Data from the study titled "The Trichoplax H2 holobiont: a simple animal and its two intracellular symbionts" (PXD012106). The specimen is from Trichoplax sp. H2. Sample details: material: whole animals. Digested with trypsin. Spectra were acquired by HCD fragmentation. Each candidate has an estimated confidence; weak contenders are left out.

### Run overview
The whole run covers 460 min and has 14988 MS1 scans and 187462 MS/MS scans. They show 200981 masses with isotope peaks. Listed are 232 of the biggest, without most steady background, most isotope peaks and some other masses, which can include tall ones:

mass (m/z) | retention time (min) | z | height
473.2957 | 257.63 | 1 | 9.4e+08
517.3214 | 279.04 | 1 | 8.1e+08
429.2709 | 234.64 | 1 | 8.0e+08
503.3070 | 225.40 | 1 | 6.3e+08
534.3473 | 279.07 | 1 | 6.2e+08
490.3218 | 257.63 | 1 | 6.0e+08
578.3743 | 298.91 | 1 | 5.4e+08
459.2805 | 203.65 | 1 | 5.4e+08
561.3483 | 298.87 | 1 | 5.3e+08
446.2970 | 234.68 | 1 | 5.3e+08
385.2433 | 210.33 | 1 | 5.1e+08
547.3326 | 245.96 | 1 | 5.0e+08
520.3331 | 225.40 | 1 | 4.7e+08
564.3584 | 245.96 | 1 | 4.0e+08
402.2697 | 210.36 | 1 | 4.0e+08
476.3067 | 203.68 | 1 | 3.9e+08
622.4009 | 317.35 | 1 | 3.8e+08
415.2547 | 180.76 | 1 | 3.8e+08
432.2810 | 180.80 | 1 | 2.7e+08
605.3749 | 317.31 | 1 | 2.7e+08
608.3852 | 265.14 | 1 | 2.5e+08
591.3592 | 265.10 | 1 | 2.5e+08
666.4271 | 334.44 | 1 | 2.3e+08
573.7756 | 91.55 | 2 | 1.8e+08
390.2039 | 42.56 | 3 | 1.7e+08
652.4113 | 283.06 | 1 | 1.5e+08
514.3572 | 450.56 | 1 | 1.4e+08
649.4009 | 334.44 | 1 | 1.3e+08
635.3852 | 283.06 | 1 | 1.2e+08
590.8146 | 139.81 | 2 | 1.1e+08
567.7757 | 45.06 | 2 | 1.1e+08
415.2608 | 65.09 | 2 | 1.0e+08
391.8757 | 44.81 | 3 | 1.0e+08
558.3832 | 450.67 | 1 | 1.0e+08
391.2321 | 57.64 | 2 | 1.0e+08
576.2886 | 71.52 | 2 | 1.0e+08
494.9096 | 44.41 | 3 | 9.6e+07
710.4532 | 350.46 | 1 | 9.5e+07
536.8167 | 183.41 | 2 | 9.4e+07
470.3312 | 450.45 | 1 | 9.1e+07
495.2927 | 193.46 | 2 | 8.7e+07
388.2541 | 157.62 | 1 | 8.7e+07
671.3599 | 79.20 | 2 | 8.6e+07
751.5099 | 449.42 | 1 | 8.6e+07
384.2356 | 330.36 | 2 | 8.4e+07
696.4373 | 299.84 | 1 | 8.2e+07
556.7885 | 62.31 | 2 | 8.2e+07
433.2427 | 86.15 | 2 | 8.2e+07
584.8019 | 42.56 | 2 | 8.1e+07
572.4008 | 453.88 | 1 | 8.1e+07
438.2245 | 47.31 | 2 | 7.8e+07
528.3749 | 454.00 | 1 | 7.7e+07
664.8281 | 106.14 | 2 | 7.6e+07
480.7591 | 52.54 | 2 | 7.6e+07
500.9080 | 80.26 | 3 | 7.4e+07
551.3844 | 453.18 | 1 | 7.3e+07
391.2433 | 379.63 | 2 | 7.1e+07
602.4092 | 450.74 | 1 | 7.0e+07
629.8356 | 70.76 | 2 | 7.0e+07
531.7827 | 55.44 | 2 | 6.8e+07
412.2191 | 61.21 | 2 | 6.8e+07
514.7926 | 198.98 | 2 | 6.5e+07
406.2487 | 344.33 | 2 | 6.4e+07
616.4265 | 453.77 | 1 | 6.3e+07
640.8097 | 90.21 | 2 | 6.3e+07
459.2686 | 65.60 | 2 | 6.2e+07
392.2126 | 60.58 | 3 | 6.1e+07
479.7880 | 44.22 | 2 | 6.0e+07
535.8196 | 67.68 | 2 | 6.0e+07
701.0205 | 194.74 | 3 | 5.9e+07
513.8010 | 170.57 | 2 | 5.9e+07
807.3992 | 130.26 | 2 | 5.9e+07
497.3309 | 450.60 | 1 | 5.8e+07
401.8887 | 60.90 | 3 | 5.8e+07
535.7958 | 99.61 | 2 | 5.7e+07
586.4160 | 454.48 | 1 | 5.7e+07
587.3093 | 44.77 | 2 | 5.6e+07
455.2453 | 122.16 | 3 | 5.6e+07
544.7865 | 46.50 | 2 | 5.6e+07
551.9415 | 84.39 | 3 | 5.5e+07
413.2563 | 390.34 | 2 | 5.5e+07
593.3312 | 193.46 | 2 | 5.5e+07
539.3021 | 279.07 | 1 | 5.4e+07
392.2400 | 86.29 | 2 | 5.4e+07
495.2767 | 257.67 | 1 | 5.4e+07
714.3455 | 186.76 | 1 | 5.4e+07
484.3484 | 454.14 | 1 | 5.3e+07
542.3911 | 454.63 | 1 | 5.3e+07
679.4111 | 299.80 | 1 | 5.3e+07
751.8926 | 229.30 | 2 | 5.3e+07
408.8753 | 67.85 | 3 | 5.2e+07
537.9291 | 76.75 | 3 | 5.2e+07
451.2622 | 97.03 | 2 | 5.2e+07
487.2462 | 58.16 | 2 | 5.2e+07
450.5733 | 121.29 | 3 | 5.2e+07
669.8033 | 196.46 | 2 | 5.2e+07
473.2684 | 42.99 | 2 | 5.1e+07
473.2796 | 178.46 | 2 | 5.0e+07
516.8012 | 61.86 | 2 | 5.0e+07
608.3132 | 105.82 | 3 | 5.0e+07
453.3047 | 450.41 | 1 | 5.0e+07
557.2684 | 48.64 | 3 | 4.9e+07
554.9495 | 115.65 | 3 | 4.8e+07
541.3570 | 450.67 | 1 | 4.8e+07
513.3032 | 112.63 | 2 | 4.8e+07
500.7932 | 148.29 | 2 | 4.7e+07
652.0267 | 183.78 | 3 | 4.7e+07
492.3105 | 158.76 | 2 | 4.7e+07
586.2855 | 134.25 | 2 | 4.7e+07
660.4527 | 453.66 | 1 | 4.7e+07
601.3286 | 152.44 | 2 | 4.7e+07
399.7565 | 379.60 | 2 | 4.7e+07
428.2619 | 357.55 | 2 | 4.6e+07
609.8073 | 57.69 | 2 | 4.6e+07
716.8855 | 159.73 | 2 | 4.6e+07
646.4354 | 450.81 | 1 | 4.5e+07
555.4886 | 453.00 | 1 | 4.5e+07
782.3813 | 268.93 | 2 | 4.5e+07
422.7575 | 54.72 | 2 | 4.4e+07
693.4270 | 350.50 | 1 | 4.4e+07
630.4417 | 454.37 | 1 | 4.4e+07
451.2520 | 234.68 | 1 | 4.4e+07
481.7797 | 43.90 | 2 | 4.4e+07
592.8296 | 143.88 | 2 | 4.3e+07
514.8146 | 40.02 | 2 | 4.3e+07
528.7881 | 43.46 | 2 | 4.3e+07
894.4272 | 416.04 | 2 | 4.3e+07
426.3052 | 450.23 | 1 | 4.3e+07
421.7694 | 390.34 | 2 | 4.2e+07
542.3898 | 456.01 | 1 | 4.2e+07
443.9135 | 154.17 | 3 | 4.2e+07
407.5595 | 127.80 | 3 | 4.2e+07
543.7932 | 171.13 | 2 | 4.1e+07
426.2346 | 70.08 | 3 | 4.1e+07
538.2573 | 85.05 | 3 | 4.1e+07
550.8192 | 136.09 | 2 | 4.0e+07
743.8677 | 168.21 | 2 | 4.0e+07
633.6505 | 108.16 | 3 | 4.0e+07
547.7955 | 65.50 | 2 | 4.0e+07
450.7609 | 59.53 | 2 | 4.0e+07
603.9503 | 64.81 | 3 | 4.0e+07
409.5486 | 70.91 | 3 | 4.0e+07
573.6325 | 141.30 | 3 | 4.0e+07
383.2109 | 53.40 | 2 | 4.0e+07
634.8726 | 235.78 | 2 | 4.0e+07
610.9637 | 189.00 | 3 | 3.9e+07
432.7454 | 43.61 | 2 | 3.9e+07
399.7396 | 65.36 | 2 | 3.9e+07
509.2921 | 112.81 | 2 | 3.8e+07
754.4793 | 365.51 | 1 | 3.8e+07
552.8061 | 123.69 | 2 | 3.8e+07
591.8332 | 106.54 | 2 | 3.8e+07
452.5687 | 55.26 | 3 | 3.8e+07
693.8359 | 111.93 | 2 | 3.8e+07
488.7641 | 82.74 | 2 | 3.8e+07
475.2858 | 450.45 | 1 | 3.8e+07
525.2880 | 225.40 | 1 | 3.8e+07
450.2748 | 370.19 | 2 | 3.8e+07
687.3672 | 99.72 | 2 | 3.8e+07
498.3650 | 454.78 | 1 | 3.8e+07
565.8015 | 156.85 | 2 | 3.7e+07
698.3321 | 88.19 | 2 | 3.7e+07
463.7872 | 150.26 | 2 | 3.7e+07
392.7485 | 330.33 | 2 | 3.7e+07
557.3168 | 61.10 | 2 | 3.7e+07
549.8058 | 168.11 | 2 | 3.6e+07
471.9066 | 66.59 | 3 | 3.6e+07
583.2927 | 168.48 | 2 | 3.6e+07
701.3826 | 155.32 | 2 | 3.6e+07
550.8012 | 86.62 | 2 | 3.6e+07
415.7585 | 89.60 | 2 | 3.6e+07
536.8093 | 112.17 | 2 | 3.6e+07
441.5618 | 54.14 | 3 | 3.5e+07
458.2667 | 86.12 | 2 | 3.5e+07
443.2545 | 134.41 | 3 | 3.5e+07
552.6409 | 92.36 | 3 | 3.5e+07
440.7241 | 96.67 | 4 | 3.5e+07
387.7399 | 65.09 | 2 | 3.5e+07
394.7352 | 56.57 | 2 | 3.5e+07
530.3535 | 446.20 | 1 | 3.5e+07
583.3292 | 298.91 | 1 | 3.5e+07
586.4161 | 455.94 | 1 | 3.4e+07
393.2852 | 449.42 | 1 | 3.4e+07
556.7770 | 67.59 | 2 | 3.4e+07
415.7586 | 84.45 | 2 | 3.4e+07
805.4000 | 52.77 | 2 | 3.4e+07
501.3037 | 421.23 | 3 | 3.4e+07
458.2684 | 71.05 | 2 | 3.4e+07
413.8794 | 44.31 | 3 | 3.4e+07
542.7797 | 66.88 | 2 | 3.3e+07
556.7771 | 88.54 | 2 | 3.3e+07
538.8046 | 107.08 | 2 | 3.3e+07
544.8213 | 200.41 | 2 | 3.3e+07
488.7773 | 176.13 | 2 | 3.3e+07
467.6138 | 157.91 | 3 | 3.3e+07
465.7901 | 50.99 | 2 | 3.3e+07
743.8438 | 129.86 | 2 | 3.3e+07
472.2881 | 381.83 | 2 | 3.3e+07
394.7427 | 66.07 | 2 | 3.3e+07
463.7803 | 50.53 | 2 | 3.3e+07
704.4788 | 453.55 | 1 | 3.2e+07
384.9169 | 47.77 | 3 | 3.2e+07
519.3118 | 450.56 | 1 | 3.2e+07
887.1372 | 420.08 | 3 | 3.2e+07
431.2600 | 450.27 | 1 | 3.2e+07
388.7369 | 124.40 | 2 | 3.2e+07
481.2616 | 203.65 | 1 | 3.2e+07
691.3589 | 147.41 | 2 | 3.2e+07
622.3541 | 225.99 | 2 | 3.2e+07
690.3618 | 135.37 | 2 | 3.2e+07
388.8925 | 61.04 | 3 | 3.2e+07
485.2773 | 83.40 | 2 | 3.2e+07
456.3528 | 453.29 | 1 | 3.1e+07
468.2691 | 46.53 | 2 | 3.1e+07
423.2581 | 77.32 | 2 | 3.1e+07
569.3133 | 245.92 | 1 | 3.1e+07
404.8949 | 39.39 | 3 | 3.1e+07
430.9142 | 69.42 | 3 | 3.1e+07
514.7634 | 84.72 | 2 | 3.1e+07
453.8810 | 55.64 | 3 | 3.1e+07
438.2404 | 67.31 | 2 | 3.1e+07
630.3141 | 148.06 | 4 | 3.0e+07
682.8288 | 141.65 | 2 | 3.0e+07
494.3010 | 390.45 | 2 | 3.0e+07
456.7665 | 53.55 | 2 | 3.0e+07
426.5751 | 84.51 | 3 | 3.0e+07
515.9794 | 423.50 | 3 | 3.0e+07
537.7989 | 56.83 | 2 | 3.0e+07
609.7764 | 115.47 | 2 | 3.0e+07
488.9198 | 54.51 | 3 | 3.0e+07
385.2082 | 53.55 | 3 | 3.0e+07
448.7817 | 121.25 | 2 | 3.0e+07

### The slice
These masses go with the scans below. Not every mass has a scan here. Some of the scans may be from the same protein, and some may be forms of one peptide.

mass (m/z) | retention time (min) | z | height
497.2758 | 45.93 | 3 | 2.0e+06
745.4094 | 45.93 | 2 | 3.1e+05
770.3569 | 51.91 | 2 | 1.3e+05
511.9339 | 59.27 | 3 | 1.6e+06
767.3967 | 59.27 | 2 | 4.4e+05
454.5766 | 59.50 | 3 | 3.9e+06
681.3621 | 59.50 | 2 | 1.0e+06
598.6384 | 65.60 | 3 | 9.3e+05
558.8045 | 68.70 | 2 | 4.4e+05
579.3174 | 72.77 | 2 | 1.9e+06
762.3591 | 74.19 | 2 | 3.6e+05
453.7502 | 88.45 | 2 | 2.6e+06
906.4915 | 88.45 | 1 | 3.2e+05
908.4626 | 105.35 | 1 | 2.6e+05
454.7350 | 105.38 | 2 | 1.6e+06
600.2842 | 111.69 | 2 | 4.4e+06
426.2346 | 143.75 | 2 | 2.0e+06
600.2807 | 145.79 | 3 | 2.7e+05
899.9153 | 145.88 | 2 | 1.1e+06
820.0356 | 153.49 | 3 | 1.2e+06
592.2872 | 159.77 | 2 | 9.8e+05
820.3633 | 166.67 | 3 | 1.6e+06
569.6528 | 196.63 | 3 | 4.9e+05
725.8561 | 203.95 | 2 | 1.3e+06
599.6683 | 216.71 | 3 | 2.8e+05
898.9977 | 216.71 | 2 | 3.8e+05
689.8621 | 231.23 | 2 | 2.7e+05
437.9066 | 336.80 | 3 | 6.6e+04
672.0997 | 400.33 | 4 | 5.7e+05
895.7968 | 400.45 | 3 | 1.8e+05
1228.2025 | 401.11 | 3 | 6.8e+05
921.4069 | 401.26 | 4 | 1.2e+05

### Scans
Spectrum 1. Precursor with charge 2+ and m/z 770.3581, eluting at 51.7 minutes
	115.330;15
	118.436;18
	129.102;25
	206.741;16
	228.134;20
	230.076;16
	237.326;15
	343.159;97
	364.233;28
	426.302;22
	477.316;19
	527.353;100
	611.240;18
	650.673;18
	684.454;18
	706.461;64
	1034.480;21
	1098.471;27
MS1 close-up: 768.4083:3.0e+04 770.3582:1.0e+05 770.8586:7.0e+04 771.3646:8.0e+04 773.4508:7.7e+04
Peak labels:
1098.471  y11
228.134  b2
343.159  b3
1034.480  y11-64
Match: LNDVTTSNSSM[Oxidation]AAGR
How sure: tentative, 60%
Could also be: something unlisted (tentative, 40%)
Source protein: Vesicle transport v-SNARE N-terminal domain-containing protein (TRIADDRAFT_62044, B3SCN9, Trichoplax adhaerens), if the peptide is right

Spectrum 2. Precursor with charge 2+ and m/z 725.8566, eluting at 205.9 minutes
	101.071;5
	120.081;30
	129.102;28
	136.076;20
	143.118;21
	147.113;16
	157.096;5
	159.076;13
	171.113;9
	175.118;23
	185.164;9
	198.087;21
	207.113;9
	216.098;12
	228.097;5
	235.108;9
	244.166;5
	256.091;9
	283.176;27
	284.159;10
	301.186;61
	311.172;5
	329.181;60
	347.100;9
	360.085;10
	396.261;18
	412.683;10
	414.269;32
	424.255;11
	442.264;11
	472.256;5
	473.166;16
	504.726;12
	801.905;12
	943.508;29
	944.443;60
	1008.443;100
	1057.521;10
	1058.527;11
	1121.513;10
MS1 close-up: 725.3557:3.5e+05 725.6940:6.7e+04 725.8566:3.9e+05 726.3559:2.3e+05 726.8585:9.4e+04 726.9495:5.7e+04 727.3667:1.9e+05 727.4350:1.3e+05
Peak labels: none made
Match: no reliable match

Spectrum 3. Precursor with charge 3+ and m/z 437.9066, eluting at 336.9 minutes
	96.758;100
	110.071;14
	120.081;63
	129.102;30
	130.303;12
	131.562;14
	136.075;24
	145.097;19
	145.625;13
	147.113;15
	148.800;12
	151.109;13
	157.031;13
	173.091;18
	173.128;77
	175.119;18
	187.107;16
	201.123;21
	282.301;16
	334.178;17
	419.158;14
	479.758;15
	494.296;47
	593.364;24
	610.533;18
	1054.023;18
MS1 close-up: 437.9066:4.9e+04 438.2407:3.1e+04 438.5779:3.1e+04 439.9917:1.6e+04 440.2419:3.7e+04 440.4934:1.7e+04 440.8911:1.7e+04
Peak labels: none made
Match: not identified

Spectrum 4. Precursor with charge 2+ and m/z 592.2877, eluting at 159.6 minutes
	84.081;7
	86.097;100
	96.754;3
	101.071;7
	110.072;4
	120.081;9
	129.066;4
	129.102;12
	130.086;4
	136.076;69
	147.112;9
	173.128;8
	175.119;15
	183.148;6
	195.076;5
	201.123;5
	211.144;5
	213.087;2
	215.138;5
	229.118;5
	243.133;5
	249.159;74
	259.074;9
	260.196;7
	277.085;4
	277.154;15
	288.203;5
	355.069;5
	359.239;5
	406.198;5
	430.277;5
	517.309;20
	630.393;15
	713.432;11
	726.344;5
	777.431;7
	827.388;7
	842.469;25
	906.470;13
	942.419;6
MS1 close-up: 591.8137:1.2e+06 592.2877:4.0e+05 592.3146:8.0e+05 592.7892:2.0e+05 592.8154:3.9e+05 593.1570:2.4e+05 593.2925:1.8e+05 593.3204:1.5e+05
Peak labels:
147.112  y1
260.196  y2
726.344  y6
827.388  y7
942.419  y8
129.066  b2
129.102  y1-18
130.086  y1-17
101.071  a2
201.123  int. ID-28
229.118  int. ID
84.081  immonium K-17
86.097  immonium L/I
136.076  immonium Y
Match: GAIDTGYMDIK
How sure: firm, 99%
Source protein: Cathepsin L (TRIADDRAFT_35658, B3RS81, Trichoplax adhaerens)
Probable second peptide in the scan: YIEM[Oxidation]ISAAIR/2 at m/z 591.81, with y1 175.119, b2 277.154, y2 288.203, y3 359.239, b3 406.198, y4 430.277, y5 517.309, y6 630.393, y7 777.431, y8 906.470

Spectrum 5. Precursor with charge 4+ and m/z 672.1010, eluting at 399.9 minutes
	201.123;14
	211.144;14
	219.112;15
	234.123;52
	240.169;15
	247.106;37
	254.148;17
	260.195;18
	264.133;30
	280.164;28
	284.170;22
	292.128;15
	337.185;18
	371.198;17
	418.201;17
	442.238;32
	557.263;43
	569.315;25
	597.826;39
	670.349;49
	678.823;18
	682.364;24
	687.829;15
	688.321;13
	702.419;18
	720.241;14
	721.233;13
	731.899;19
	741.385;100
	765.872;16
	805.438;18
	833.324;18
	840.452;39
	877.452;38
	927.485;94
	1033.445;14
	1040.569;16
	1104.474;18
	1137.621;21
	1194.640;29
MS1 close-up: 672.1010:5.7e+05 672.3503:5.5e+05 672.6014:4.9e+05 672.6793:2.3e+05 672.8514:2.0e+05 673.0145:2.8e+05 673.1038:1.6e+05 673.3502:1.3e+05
Peak labels:
284.170  y2
371.198  y3
442.238  y4
557.263  y5
670.349  y6
741.385  y7
840.452  y8
927.485  y9
1040.569  y10
1137.621  y11
569.315  y11(2+)
1194.640  y12
597.826  y12(2+)
292.128  b2
720.241  b6-18
721.233  b6-17
833.324  b7-18
1033.445  b9-17
1104.474  b10-17
687.829  b13-18(2+)
688.321  b13-17(2+)
765.872  b15-18(2+)
264.133  a2
201.123  int. TV
211.144  int. PI
254.148  int. VGP
Match: QYSEDDLKAAVATVGPISVAIDASHK
How sure: good, 90%
Source protein: Cathepsin L (TRIADDRAFT_35658, B3RS81, Trichoplax adhaerens)

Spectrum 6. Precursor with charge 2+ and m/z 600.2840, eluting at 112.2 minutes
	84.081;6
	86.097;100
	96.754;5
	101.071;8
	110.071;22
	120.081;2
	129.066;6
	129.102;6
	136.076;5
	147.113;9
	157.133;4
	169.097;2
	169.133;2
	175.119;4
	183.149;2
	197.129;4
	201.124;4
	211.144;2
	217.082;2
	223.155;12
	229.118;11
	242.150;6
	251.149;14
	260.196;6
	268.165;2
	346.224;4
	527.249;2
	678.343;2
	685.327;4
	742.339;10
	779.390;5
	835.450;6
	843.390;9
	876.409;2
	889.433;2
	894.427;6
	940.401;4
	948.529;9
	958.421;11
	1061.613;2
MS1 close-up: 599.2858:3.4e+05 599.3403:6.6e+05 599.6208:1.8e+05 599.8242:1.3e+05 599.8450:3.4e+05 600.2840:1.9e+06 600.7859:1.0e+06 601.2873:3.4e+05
Against scan 4, this peptide measures about 15.99 Da heavier. The peaks in common include scan 4's b2, y1 and y2. Moved by the same mass: scan 4's y6 to 742.339, y7 to 843.390, y8 to 958.421.
Peak labels:
147.113  y1
260.196  y2
685.327  y5
742.339  y6
843.390  y7
958.421  y8
129.066  b2
242.150  b3
129.102  y1-18
678.343  y6-64
779.390  y7-64
940.401  y8-18
527.249  y9-18(2+)
101.071  a2
201.124  int. ID-28
217.082  int. DT
229.118  int. ID
84.081  immonium K-17
86.097  immonium L/I
136.076  immonium Y
Match: GAIDTGYM[Oxidation]DIK
How sure: firm, 99%
Source protein: Cathepsin L (TRIADDRAFT_35658, B3RS81, Trichoplax adhaerens)

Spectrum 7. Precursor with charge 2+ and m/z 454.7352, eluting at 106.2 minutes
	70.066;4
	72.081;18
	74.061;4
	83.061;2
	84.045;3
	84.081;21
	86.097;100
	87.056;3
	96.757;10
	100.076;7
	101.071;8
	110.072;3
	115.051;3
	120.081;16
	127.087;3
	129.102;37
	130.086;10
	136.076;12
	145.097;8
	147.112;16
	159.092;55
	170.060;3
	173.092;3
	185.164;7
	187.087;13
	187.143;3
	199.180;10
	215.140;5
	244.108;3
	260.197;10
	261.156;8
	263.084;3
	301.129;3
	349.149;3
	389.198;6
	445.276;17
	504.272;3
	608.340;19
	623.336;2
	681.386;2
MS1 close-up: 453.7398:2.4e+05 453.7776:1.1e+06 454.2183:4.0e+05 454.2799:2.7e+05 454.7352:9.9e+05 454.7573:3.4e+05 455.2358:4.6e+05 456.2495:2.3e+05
Peak labels:
147.112  y1
260.197  y2
445.276  y4
608.340  y5
115.051  b2
301.129  b3
129.102  y1-18
130.086  y1-17
389.198  y6-17(2+)
87.056  a2
244.108  int. GW
349.149  int. YGQ
84.045  immonium Q-17
84.081  immonium K-17
86.097  immonium L/I
101.071  immonium Q
136.076  immonium Y
159.092  immonium W
Match: GGWYGQLK
How sure: firm, 98%
Source protein: Uncharacterized protein (TRIADDRAFT_37351, B3RRP3, Trichoplax adhaerens)

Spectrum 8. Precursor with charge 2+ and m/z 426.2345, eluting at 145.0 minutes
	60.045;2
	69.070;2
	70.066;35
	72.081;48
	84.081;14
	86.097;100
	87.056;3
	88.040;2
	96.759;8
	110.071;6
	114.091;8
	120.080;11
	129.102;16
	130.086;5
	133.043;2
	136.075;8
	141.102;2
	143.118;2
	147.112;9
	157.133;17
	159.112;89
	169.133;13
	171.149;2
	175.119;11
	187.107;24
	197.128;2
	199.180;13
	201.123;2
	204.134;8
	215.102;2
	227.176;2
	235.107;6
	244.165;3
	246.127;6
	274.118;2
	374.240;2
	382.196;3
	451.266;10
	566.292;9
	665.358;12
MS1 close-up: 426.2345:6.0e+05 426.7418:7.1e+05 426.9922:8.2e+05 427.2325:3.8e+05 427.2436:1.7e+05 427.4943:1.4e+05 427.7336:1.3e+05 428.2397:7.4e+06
Peak labels:
175.119  y1
451.266  y3
566.292  y4
665.358  y5
187.107  b2
60.045  a1
159.112  a2
215.102  int. VD
72.081  immonium V
86.097  immonium L/I
88.040  immonium D
136.075  immonium Y
Match: SVVDYLR
How sure: good, 90%
Source protein: Uncharacterized protein (TRIADDRAFT_37351, B3RRP3, Trichoplax adhaerens)

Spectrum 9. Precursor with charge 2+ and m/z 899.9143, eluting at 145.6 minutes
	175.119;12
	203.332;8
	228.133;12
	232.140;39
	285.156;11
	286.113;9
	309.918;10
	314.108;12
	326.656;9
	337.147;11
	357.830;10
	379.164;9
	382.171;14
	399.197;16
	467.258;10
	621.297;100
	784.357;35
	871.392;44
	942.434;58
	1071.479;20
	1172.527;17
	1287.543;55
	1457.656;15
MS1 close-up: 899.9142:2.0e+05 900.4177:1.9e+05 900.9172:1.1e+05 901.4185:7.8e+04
Peak labels:
175.119  y1
232.140  y2
621.297  y5
784.357  y6
871.392  y7
942.434  y8
1071.479  y9
1172.527  y10
1287.543  y11
1457.656  y13
228.133  b2
399.197  b4
382.171  b4-17
285.156  int. NGI
286.113  int. NNG
Match: LNNGIDTEASYPYEGR
How sure: firm, 99%
Source protein: Cathepsin L (TRIADDRAFT_35658, B3RS81, Trichoplax adhaerens)

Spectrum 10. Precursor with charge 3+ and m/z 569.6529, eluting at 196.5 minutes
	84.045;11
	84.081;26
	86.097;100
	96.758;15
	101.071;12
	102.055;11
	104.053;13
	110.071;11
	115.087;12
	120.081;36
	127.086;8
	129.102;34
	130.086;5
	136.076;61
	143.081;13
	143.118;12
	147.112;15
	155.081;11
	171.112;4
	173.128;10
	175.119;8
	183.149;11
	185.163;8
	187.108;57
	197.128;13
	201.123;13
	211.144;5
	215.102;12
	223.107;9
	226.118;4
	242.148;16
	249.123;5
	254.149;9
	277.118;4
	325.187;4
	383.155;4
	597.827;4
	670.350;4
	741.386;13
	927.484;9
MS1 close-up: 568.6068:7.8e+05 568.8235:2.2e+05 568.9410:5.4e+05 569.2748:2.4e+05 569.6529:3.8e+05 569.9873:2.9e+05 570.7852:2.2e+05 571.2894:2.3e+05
Compared with scan 5, the neutral mass is about 978.44 Da lighter. Recurring here: that scan's y6, y7, y9 and y12(2+).
Peak labels:
147.112  y1
670.350  y6
741.386  y7
927.484  y9
597.827  y12(2+)
143.081  b2
242.148  b3
129.102  y1-18
130.086  y1-17
115.087  a2
254.149  int. VGP
84.081  immonium K-17
86.097  immonium L/I
110.071  immonium H
Match: AAVATVGPISVAIDASHK
How sure: good, 90%
Source protein: Cathepsin L (TRIADDRAFT_35658, B3RS81, Trichoplax adhaerens)

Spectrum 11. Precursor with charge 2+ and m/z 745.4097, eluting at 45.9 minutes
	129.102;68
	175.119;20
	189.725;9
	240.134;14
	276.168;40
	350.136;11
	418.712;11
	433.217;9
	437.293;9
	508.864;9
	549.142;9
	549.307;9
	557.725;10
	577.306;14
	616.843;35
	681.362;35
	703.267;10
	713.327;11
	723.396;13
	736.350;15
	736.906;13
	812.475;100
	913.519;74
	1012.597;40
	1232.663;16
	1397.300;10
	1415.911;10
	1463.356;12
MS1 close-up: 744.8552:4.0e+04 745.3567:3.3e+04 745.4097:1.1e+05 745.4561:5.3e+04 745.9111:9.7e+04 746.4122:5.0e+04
Peak labels:
175.119  y1
812.475  y7
913.519  y8
1012.597  y9
1232.663  y11
616.843  y11(2+)
681.362  y12(2+)
577.306  b5
240.134  b2-18
549.307  a5
736.906  precursor-17(2+)
350.136  int. EGY
Match: KEGYVTPIKNQGR
How sure: firm, 99%
Source protein: Cathepsin L (TRIADDRAFT_35658, B3RS81, Trichoplax adhaerens)

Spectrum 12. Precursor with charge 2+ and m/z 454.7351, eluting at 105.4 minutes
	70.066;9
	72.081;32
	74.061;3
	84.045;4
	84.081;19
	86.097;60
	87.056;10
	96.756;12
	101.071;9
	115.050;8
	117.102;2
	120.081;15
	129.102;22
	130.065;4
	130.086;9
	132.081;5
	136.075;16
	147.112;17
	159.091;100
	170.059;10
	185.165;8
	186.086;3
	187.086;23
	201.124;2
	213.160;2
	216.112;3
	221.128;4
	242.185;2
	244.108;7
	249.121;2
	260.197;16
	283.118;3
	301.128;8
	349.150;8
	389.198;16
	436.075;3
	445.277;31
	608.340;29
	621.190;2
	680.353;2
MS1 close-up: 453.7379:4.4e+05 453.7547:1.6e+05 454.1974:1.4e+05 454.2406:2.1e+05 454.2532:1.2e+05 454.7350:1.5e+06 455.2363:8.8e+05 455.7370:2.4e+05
The same precursor as scan 7. Shared peaks include scan 7's b2, b3, y1, y2, y4 and y5.
Peak labels:
147.112  y1
260.197  y2
445.277  y4
608.340  y5
115.050  b2
301.128  b3
129.102  y1-18
130.086  y1-17
242.185  y2-18
389.198  y6-17(2+)
283.118  b3-18
87.056  a2
186.086  int. GQ
216.112  int. GW-28
244.108  int. GW
349.150  int. YGQ
84.045  immonium Q-17
84.081  immonium K-17
86.097  immonium L/I
101.071  immonium Q
136.075  immonium Y
159.091  immonium W
Match: GGWYGQLK
How sure: firm, 99%
Source protein: Uncharacterized protein (TRIADDRAFT_37351, B3RRP3, Trichoplax adhaerens)

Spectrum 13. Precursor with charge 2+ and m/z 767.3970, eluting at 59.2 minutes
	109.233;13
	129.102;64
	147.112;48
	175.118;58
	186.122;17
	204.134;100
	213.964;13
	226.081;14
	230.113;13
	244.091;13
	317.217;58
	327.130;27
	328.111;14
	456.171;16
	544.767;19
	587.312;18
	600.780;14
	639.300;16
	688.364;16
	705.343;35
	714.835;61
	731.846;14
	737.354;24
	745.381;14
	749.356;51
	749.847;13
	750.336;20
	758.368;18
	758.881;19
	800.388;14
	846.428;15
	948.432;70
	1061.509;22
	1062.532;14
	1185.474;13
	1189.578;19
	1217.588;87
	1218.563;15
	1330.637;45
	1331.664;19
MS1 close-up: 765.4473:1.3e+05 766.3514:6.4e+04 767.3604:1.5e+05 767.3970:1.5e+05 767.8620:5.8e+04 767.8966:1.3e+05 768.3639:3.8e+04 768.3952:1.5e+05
Peak labels:
147.112  y1
204.134  y2
317.217  y3
587.312  b5
688.364  b6
745.381  b7
846.428  b8
544.767  b10(2+)
129.102  y1-18
186.122  y2-18
600.780  b11-17(2+)
758.881  precursor-17(2+)
Match: TRDTLTGTNQELGK
How sure: firm, 99%
Source protein: Vesicle transport v-SNARE N-terminal domain-containing protein (TRIADDRAFT_62044, B3SCN9, Trichoplax adhaerens)

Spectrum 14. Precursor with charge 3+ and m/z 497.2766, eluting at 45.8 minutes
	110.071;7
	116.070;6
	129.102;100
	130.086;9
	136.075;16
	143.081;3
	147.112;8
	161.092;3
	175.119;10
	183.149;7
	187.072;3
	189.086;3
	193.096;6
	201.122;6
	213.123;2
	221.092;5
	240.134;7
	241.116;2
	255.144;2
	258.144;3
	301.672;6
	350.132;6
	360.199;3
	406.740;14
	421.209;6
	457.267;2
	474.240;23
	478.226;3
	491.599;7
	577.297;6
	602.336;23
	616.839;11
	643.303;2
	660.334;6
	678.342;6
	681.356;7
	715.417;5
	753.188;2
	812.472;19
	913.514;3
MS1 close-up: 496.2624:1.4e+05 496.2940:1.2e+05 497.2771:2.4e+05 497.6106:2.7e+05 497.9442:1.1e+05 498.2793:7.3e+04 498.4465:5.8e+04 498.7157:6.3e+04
Same neutral mass as scan 11, at another charge and at about the same time. Shared peaks include that scan's b5, y1, y7, y8, y11(2+) and y12(2+).
Peak labels:
175.119  y1
360.199  y3
474.240  y4
602.336  y5
301.672  y5(2+)
715.417  y6
812.472  y7
406.740  y7(2+)
913.514  y8
457.267  y8(2+)
616.839  y11(2+)
681.356  y12(2+)
258.144  b2
478.226  b4
577.297  b5
678.342  b6
240.134  b2-18
241.116  b2-17
660.334  b6-18
491.599  precursor-17(3+)
187.072  int. EG
193.096  int. GY-28
201.122  int. VT
221.092  int. GY
350.132  int. EGY
421.209  int. GYVT
136.075  immonium Y
Match: KEGYVTPIKNQGR
How sure: firm, 99%
Source protein: Cathepsin L (TRIADDRAFT_35658, B3RS81, Trichoplax adhaerens)

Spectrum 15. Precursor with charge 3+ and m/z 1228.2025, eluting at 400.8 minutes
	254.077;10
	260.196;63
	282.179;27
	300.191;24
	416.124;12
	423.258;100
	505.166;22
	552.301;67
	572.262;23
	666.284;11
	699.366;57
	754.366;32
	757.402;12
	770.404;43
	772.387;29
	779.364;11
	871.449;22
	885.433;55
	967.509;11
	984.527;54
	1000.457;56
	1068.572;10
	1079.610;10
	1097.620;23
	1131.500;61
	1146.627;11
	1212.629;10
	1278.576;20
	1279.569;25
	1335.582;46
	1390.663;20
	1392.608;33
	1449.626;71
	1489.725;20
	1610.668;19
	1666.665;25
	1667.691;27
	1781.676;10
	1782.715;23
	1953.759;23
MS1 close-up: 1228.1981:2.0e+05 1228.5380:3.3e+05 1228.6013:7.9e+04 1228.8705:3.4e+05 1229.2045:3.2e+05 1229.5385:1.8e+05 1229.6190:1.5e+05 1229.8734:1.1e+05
Peak labels:
260.196  y2
423.258  y3
552.301  y4
699.366  y5
770.404  y6
885.433  y7
1000.457  y8
1131.500  y9
1278.576  y10
1335.582  y11
1392.608  y12
1449.626  y13
1666.665  y15
300.191  b3
757.402  b7
871.449  b8
984.527  b9
1097.620  b10
1212.629  b11
282.179  b3-18
967.509  b9-17
1079.610  b10-18
1279.569  y10 13C
Match: LVSLSEQNLIDC[Carbamidomethyl]SAAEGNDGC[Carbamidomethyl]GGGFMDDAFEYIK
How sure: firm, 99%
Source protein: Cathepsin L (TRIADDRAFT_35658, B3RS81, Trichoplax adhaerens)

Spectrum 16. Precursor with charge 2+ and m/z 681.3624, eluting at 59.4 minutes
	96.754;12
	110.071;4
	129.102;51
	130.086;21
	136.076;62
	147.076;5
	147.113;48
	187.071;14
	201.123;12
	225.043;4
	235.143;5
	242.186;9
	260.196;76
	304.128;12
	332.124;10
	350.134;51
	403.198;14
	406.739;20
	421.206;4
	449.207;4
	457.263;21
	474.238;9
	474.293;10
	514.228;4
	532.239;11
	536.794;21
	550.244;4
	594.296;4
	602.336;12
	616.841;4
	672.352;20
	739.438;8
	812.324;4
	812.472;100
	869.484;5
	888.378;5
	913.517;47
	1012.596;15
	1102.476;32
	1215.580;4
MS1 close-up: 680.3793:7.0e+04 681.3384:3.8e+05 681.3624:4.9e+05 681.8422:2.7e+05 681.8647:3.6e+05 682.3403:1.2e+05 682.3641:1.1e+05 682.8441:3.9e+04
Compared with scan 11, this peptide measures about 128.09 Da lighter. Shared peaks include scan 11's y7, y8, y9 and y11(2+). Shifted by that mass: that scan's b5 to 449.207 (b4 here).
Peak labels:
474.238  y4
602.336  y5
812.472  y7
406.739  y7(2+)
913.517  y8
457.263  y8(2+)
1012.596  y9
616.841  y11(2+)
187.071  b2
350.134  b3
449.207  b4
550.244  b5
332.124  b3-18
532.239  b5-18
421.206  a4
672.352  precursor-18(2+)
201.123  int. VT
242.186  int. IK
136.076  immonium Y
Match: EGYVTPIKNQGR
How sure: firm, 99%
Source protein: Cathepsin L (TRIADDRAFT_35658, B3RS81, Trichoplax adhaerens)

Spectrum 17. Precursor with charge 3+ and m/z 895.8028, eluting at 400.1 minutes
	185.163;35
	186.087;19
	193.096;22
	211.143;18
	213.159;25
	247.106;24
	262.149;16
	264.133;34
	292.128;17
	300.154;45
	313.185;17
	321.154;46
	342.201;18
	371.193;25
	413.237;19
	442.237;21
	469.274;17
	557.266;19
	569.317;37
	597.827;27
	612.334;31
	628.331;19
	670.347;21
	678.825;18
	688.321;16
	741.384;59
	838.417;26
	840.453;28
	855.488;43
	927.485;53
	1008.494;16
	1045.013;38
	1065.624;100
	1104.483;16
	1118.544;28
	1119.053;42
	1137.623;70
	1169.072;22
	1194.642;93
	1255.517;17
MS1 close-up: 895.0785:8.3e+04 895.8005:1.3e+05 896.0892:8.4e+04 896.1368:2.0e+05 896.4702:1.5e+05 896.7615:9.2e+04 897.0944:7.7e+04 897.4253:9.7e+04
The same neutral mass as scan 5, at another charge and at about the same time. The peaks in common include that scan's y6, y7, y8, y9, y11, y11(2+), y12 and y12(2+).
Peak labels:
442.237  y4
557.266  y5
670.347  y6
741.384  y7
371.193  y7(2+)
840.453  y8
927.485  y9
1137.623  y11
569.317  y11(2+)
1194.642  y12
597.827  y12(2+)
292.128  b2
1104.483  b10-17
688.321  b13-17(2+)
264.133  a2
211.143  int. PI
300.154  int. AID
313.185  int. AAVA
Match: QYSEDDLKAAVATVGPISVAIDASHK
How sure: good, 90%
Source protein: Cathepsin L (TRIADDRAFT_35658, B3RS81, Trichoplax adhaerens)

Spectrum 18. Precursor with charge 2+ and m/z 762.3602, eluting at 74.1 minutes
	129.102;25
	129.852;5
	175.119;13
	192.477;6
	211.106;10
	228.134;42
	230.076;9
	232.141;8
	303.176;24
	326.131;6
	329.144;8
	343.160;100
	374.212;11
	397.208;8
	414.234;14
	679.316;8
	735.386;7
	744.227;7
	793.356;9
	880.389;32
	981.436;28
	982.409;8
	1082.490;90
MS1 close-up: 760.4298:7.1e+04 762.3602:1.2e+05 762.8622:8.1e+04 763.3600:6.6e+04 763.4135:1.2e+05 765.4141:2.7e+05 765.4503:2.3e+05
Peak labels:
175.119  y1
232.141  y2
303.176  y3
374.212  y4
679.316  y7
793.356  y8
880.389  y9
981.436  y10
1082.490  y11
228.134  b2
343.160  b3
211.106  b2-17
326.131  b3-17
230.076  int. ND
329.144  int. NDV
Match: LNDVTTSNSSMAAGR
How sure: firm, 99%
Source protein: Vesicle transport v-SNARE N-terminal domain-containing protein (TRIADDRAFT_62044, B3SCN9, Trichoplax adhaerens)

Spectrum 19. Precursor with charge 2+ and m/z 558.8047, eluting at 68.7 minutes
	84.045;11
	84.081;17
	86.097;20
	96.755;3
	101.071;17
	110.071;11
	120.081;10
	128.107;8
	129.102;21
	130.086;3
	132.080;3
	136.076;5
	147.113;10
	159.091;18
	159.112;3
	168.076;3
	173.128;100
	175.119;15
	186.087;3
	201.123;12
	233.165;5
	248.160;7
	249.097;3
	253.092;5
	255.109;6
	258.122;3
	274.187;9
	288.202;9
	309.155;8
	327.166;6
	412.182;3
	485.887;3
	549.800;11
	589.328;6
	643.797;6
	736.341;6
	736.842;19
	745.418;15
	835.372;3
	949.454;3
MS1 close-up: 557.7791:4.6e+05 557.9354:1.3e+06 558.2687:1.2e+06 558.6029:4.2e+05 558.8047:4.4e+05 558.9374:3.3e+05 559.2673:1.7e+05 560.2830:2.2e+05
Peak labels:
147.113  y1
248.160  y2
589.328  y5
745.418  y7
186.087  b2
129.102  y1-18
130.086  y1-17
168.076  b2-18
255.109  b3-18
412.182  b5-17
101.071  a1
549.800  precursor-18(2+)
84.045  immonium Q-17
84.081  immonium K-17
86.097  immonium L/I
Match: QGSVGVNNLTK
How sure: good, 95%
Source protein: Intraflagellar transport protein 57 homolog (TRIADDRAFT_61928, B3SCC7, Trichoplax adhaerens)

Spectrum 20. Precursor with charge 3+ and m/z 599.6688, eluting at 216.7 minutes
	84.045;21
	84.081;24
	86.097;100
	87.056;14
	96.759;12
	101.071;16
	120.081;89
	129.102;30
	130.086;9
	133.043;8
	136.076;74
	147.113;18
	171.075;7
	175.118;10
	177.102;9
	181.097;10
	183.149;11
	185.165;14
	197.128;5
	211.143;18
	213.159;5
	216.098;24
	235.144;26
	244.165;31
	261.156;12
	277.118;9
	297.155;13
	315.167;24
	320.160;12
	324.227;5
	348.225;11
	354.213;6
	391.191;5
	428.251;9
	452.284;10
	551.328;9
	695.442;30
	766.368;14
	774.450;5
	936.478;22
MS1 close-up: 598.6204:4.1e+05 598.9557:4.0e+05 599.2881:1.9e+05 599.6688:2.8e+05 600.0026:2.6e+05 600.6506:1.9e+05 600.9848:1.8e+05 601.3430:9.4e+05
Peak labels:
147.113  y1
244.165  y2
695.442  y6
348.225  y6(2+)
216.098  b2
315.167  b3
428.251  b4
129.102  y1-18
130.086  y1-17
354.213  y3-18
297.155  b3-18
87.056  a1
183.149  int. IP-28
185.165  int. VI-28
211.143  int. IP
213.159  int. VI
324.227  int. PLI
452.284  int. PLIQ
84.045  immonium Q-17
84.081  immonium K-17
86.097  immonium L/I
101.071  immonium Q
136.076  immonium Y
Match: NTVIPTYQNAPLIQPK
How sure: good, 90%
Source protein: 1-alkyl-2-acetylglycerophosphocholine esterase (TRIADDRAFT_58423, B3S294, Trichoplax adhaerens)

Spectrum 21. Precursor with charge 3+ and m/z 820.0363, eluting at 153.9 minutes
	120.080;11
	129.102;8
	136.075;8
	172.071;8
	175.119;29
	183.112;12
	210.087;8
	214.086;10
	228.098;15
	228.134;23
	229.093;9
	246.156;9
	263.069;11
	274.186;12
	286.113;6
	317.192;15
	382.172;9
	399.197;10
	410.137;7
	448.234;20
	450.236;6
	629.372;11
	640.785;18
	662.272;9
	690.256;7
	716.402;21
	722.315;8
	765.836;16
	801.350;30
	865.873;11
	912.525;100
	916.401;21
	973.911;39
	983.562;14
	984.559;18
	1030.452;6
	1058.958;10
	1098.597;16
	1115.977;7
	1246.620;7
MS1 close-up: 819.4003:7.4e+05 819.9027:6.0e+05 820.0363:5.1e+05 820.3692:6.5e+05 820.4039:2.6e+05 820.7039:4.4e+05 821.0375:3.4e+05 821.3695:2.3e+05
Against scan 9, the neutral mass is about 659.27 Da heavier. Recurring here: that scan's b2, b4 and y1.
Peak labels:
175.119  y1
448.234  y3
640.785  y10(2+)
722.315  y11(2+)
765.836  y12(2+)
801.350  y13(2+)
865.873  y14(2+)
916.401  y15(2+)
973.911  y16(2+)
1030.452  y17(2+)
1058.958  y18(2+)
1115.977  y19(2+)
228.134  b2
399.197  b4
382.172  b4-17
172.071  int. NG
229.093  int. NN
286.113  int. NNG
136.075  immonium Y
Match: LNNGIDTEASYPYEGRDDIC[Carbamidomethyl]R
How sure: firm, 99%
Source protein: Cathepsin L (TRIADDRAFT_35658, B3RS81, Trichoplax adhaerens)
Probable second peptide in the scan: GSTFM[Oxidation]DAPVSGGVVAAR/2 at m/z 819.40, with y2 246.156, y3 317.192, y7 629.372, y8 716.402, y10 912.525, y11 983.562

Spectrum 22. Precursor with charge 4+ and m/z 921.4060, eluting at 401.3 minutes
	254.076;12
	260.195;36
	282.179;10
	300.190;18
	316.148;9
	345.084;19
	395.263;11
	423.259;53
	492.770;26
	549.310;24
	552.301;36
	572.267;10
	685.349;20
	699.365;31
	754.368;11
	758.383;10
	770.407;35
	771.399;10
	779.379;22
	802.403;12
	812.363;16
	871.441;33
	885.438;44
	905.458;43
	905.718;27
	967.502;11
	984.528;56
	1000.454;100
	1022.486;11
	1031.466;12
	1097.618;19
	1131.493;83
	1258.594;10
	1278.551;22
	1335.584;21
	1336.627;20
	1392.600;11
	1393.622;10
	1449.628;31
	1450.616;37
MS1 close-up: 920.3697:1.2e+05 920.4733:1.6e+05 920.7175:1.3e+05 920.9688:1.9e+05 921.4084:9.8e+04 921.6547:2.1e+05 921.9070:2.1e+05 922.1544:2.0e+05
Same neutral mass as scan 15, at another charge. Recurring here: scan 15's y6, y7, y8, y9, y10, y11, y12 and y13.
Peak labels:
260.195  y2
423.259  y3
552.301  y4
699.365  y5
770.407  y6
885.438  y7
1000.454  y8
1131.493  y9
1278.551  y10
1335.584  y11
1392.600  y12
1449.628  y13
300.190  b3
871.441  b8
984.528  b9
1097.618  b10
282.179  b3-18
395.263  b4-18
967.502  b9-17
Match: LVSLSEQNLIDC[Carbamidomethyl]SAAEGNDGC[Carbamidomethyl]GGGFMDDAFEYIK
How sure: good, 90%
Source protein: Cathepsin L (TRIADDRAFT_35658, B3RS81, Trichoplax adhaerens)

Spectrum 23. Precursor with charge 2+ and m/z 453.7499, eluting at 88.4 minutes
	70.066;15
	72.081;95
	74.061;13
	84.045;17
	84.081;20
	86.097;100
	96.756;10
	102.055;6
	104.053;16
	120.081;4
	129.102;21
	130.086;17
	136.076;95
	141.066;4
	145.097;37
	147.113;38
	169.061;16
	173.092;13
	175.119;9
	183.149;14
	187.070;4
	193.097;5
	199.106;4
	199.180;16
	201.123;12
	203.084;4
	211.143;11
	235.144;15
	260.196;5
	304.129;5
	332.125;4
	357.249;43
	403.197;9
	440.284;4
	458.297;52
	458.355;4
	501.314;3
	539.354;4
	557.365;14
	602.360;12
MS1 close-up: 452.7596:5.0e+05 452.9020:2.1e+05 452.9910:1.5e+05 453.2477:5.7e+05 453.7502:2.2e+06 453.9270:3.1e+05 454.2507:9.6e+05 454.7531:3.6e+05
Relative to scan 16, the neutral mass is about 455.22 Da lighter. The peaks in common include that scan's b2. Shifted by that mass: scan 16's y5 to 147.113 (y1 here), y7 to 357.249 (y3 here), y8 to 458.297 (y4 here), y9 to 557.365 (y5 here).
Peak labels:
147.113  y1
260.196  y2
357.249  y3
458.297  y4
557.365  y5
187.070  b2
129.102  y1-18
130.086  y1-17
440.284  y4-18
539.354  y5-18
169.061  b2-18
332.125  b3-18
102.055  a1
183.149  int. PI-28
199.106  int. TP
201.123  int. VT
211.143  int. PI
70.066  immonium P
72.081  immonium V
74.061  immonium T
84.045  immonium E-18
84.081  immonium K-17
86.097  immonium L/I
136.076  immonium Y
Match: EGYVTPIK
How sure: firm, 99%
Source protein: Cathepsin L (TRIADDRAFT_35658, B3RS81, Trichoplax adhaerens)

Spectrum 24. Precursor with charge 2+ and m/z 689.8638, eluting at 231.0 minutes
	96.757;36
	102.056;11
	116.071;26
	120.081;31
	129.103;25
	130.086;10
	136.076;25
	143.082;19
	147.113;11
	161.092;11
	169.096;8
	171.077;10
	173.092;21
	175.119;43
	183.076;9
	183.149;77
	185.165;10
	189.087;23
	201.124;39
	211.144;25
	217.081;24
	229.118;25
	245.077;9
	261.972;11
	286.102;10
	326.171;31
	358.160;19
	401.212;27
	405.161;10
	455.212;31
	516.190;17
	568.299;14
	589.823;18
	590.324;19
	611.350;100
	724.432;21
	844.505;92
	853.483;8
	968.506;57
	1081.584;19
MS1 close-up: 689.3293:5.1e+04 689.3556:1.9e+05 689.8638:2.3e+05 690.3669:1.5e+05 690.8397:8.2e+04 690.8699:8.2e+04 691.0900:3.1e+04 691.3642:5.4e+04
Peak labels:
175.119  y1
401.212  y3
611.350  y5
724.432  y6
853.483  y7
968.506  y8
1081.584  y9
589.823  y10(2+)
183.076  b2-18
102.056  a1
173.092  a2
326.171  int. PID
358.160  int. IDE
455.212  int. PIDE
568.299  int. PIDEL
590.324  y10(2+) 13C
Match: EAPIDELPLPER
How sure: firm, 99%
Source protein: Tetratricopeptide repeat protein 39C (TRIADDRAFT_38365, B3S9Y3, Trichoplax adhaerens)

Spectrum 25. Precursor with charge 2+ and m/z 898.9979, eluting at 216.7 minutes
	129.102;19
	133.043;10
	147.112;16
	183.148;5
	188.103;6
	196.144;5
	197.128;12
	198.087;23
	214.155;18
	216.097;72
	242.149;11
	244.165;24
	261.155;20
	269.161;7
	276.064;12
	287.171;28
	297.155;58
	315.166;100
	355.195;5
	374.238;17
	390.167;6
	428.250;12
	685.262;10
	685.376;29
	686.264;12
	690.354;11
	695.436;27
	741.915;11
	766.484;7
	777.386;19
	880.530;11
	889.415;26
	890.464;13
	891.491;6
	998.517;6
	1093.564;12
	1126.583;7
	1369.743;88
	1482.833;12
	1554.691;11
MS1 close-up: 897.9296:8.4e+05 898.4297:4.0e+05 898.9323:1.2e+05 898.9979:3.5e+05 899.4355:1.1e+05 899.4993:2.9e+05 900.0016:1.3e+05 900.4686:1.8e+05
The same neutral mass as scan 20, at another charge and at about the same time. The peaks in common include that scan's b2, b3, b4, y1, y2 and y6.
Peak labels:
147.112  y1
244.165  y2
695.436  y6
766.484  y7
880.530  y8
1369.743  y12
685.376  y12(2+)
1482.833  y13
741.915  y13(2+)
216.097  b2
315.166  b3
428.250  b4
129.102  y1-18
355.195  y3-17
198.087  b2-18
297.155  b3-18
188.103  a2
287.171  a3
214.155  int. IQ-28
242.149  int. IQ
Match: NTVIPTYQNAPLIQPK
How sure: firm, 99%
Source protein: 1-alkyl-2-acetylglycerophosphocholine esterase (TRIADDRAFT_58423, B3S294, Trichoplax adhaerens)

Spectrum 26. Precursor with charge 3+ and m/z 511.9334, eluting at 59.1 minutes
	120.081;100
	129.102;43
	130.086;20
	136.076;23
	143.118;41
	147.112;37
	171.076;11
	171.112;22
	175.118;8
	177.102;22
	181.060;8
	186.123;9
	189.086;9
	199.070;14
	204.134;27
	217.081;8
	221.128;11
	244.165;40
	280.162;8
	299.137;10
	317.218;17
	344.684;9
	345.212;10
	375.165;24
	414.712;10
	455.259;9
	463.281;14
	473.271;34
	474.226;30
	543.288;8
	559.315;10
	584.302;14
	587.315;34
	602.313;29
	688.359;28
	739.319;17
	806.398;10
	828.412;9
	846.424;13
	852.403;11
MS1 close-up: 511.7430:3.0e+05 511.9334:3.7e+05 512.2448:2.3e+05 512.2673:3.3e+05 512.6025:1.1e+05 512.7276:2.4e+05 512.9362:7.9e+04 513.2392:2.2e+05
The same neutral mass as scan 13, in a different charge state and at about the same time. Shared peaks include that scan's b5, b6, b8, y1, y2 and y3.
Peak labels:
147.112  y1
204.134  y2
317.218  y3
474.226  b4
587.315  b5
688.359  b6
344.684  b6(2+)
846.424  b8
129.102  y1-18
130.086  y1-17
186.123  y2-18
828.412  b8-18
414.712  b8-18(2+)
559.315  a5
Match: TRDTLTGTNQELGK
How sure: firm, 99%
Source protein: Vesicle transport v-SNARE N-terminal domain-containing protein (TRIADDRAFT_62044, B3SCN9, Trichoplax adhaerens)
Probable second peptide in the scan: ESGFEGATPK/2 at m/z 511.74, with b2 217.081, y2 244.165, y3 345.212, y5 473.271, y6 602.313, y8 806.398

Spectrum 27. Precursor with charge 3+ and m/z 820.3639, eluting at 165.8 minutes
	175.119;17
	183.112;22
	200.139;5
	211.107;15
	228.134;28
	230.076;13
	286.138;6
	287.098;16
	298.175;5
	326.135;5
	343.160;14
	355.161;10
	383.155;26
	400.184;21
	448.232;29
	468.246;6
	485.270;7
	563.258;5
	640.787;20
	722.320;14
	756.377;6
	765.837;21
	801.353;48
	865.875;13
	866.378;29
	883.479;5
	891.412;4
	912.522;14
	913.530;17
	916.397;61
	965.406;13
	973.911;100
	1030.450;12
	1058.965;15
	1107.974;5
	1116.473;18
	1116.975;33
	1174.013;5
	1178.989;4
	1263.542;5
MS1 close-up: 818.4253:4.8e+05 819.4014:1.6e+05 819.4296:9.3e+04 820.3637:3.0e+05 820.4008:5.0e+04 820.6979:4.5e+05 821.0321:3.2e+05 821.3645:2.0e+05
Relative to scan 21, the neutral mass is about 0.98 Da heavier. Recurring here: scan 21's y11(2+), y12(2+), y13(2+), y14(2+), y15(2+), y16(2+), y17(2+) and y18(2+). Moved by the same mass, divided by the ion's charge: scan 21's b4 to 400.184, y19(2+) to 1116.473.
Peak labels:
175.119  y1
448.232  y3
563.258  y4
891.412  y7
640.787  y10(2+)
722.320  y11(2+)
765.837  y12(2+)
801.353  y13(2+)
865.875  y14(2+)
916.397  y15(2+)
973.911  y16(2+)
1030.450  y17(2+)
1058.965  y18(2+)
1116.473  y19(2+)
228.134  b2
343.160  b3
400.184  b4
1263.542  y10-17
965.406  y16-17(2+)
1107.974  y19-17(2+)
211.107  b2-17
326.135  b3-17
383.155  b4-17
200.139  a2
230.076  int. NN[Deamidated]
286.138  int. N[Deamidated]GI
287.098  int. NN[Deamidated]G
1116.975  y19(2+) 13C
Match: LNN[Deamidated]GIDTEASYPYEGRDDIC[Carbamidomethyl]R
How sure: firm, 99%
Source protein: Cathepsin L (TRIADDRAFT_35658, B3RS81, Trichoplax adhaerens)

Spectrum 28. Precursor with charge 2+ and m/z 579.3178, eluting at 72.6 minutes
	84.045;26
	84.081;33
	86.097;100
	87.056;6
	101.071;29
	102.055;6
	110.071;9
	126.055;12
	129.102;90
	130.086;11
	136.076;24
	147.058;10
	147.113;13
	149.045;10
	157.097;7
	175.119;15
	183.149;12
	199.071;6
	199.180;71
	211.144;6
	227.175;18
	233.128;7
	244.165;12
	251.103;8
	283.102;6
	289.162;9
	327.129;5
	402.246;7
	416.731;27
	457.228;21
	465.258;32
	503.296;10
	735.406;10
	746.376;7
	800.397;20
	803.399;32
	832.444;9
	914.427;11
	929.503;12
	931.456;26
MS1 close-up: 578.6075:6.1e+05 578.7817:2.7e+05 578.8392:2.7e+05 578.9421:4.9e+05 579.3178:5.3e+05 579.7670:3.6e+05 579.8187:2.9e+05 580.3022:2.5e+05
Peak labels:
175.119  y1
289.162  y2
402.246  y3
503.296  y4
746.376  y6
803.399  y7
931.456  y8
227.175  b2
914.427  y8-17
457.228  y8-18(2+)
199.180  a2
84.045  immonium E-18
86.097  immonium L/I
87.056  immonium N
101.071  immonium Q
102.055  immonium E
Match: LIQGNETLNR
How sure: firm, 99%
Source protein: Vesicle transport v-SNARE N-terminal domain-containing protein (TRIADDRAFT_62044, B3SCN9, Trichoplax adhaerens)

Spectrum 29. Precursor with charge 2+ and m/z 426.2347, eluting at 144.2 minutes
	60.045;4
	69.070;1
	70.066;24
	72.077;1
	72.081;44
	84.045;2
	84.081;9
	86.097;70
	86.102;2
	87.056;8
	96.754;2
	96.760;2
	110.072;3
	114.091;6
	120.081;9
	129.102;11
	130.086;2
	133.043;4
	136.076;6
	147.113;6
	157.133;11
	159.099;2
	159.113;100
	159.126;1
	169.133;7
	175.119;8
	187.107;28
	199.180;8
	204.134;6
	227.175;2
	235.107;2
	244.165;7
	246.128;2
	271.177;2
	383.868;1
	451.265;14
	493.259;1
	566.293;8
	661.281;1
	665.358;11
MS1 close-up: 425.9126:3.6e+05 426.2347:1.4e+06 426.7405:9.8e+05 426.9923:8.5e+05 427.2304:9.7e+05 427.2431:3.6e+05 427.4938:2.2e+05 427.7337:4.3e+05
Same precursor as scan 8. Shared peaks include that scan's b2, y1, y3, y4 and y5.
Peak labels:
175.119  y1
451.265  y3
566.293  y4
665.358  y5
187.107  b2
271.177  y2-17
60.045  a1
159.113  a2
72.081  immonium V
86.097  immonium L/I
136.076  immonium Y
Match: SVVDYLR
How sure: good, 90%
Source protein: Uncharacterized protein (TRIADDRAFT_37351, B3RRP3, Trichoplax adhaerens)

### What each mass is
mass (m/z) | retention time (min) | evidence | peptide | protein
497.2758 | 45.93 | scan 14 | KEGYVTPIKNQGR | Cathepsin L (B3RS81)
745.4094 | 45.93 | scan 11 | KEGYVTPIKNQGR | Cathepsin L (B3RS81)
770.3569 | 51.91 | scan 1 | LNDVTTSNSSM[Oxidation]AAGR (uncertain) | Vesicle transport v-SNARE N-terminal domain-containing protein (B3SCN9), if the peptide is right
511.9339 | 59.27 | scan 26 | TRDTLTGTNQELGK | Vesicle transport v-SNARE N-terminal domain-containing protein (B3SCN9)
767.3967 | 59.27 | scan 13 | TRDTLTGTNQELGK | Vesicle transport v-SNARE N-terminal domain-containing protein (B3SCN9)
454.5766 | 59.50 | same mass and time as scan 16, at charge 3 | EGYVTPIKNQGR | Cathepsin L (B3RS81)
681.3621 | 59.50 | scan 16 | EGYVTPIKNQGR | Cathepsin L (B3RS81)
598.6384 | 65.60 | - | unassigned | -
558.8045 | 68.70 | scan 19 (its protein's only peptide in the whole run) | QGSVGVNNLTK | Intraflagellar transport protein 57 homolog (B3SCC7) (rests on one peptide)
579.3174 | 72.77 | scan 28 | LIQGNETLNR | Vesicle transport v-SNARE N-terminal domain-containing protein (B3SCN9)
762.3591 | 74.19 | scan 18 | LNDVTTSNSSMAAGR | Vesicle transport v-SNARE N-terminal domain-containing protein (B3SCN9)
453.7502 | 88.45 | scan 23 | EGYVTPIK | Cathepsin L (B3RS81)
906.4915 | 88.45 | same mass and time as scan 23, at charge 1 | EGYVTPIK | Cathepsin L (B3RS81)
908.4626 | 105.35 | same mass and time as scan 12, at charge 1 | GGWYGQLK | Uncharacterized protein (B3RRP3)
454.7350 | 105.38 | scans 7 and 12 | GGWYGQLK | Uncharacterized protein (B3RRP3)
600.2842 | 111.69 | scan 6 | GAIDTGYM[Oxidation]DIK | Cathepsin L (B3RS81)
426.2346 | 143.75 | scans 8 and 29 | SVVDYLR | Uncharacterized protein (B3RRP3)
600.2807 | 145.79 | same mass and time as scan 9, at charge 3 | LNNGIDTEASYPYEGR | Cathepsin L (B3RS81)
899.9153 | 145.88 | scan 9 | LNNGIDTEASYPYEGR | Cathepsin L (B3RS81)
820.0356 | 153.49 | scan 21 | LNNGIDTEASYPYEGRDDIC[Carbamidomethyl]R | Cathepsin L (B3RS81)
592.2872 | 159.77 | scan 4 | GAIDTGYMDIK | Cathepsin L (B3RS81)
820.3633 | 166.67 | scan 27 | LNN[Deamidated]GIDTEASYPYEGRDDIC[Carbamidomethyl]R | Cathepsin L (B3RS81)
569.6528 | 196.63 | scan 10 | AAVATVGPISVAIDASHK | Cathepsin L (B3RS81)
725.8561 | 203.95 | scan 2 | unassigned | -
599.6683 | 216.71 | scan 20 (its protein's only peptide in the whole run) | NTVIPTYQNAPLIQPK | 1-alkyl-2-acetylglycerophosphocholine esterase (B3S294) (rests on one peptide)
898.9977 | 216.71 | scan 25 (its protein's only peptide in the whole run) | NTVIPTYQNAPLIQPK | 1-alkyl-2-acetylglycerophosphocholine esterase (B3S294) (rests on one peptide)
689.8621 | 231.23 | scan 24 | EAPIDELPLPER | Tetratricopeptide repeat protein 39C (B3S9Y3)
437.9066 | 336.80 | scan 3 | unassigned | -
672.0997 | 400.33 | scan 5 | QYSEDDLKAAVATVGPISVAIDASHK | Cathepsin L (B3RS81)
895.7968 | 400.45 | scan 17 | QYSEDDLKAAVATVGPISVAIDASHK | Cathepsin L (B3RS81)
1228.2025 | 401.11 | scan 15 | LVSLSEQNLIDC[Carbamidomethyl]SAAEGNDGC[Carbamidomethyl]GGGFMDDAFEYIK | Cathepsin L (B3RS81)
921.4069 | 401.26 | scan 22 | LVSLSEQNLIDC[Carbamidomethyl]SAAEGNDGC[Carbamidomethyl]GGGFMDDAFEYIK | Cathepsin L (B3RS81)

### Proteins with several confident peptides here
- Scans 4, 5, 6, 9, 10, 11, 14, 15, 16, 17, 21, 22, 23 and 27: 9 peptides of Cathepsin L (TRIADDRAFT_35658, B3RS81, Trichoplax adhaerens). These scans cover residues 117-129, 153-207 and 214-250 of its 325 residues.
- Scans 7, 8, 12 and 29: 2 peptides of Uncharacterized protein (TRIADDRAFT_37351, B3RRP3, Trichoplax adhaerens). These scans cover residues 2-8 and 41-48 of its 173 residues.
- Scans 13, 18, 26 and 28: 3 peptides of Vesicle transport v-SNARE N-terminal domain-containing protein (TRIADDRAFT_62044, B3SCN9, Trichoplax adhaerens). These scans cover residues 90-104, 127-136 and 163-176 of its 212 residues. Scan 1 may belong here too.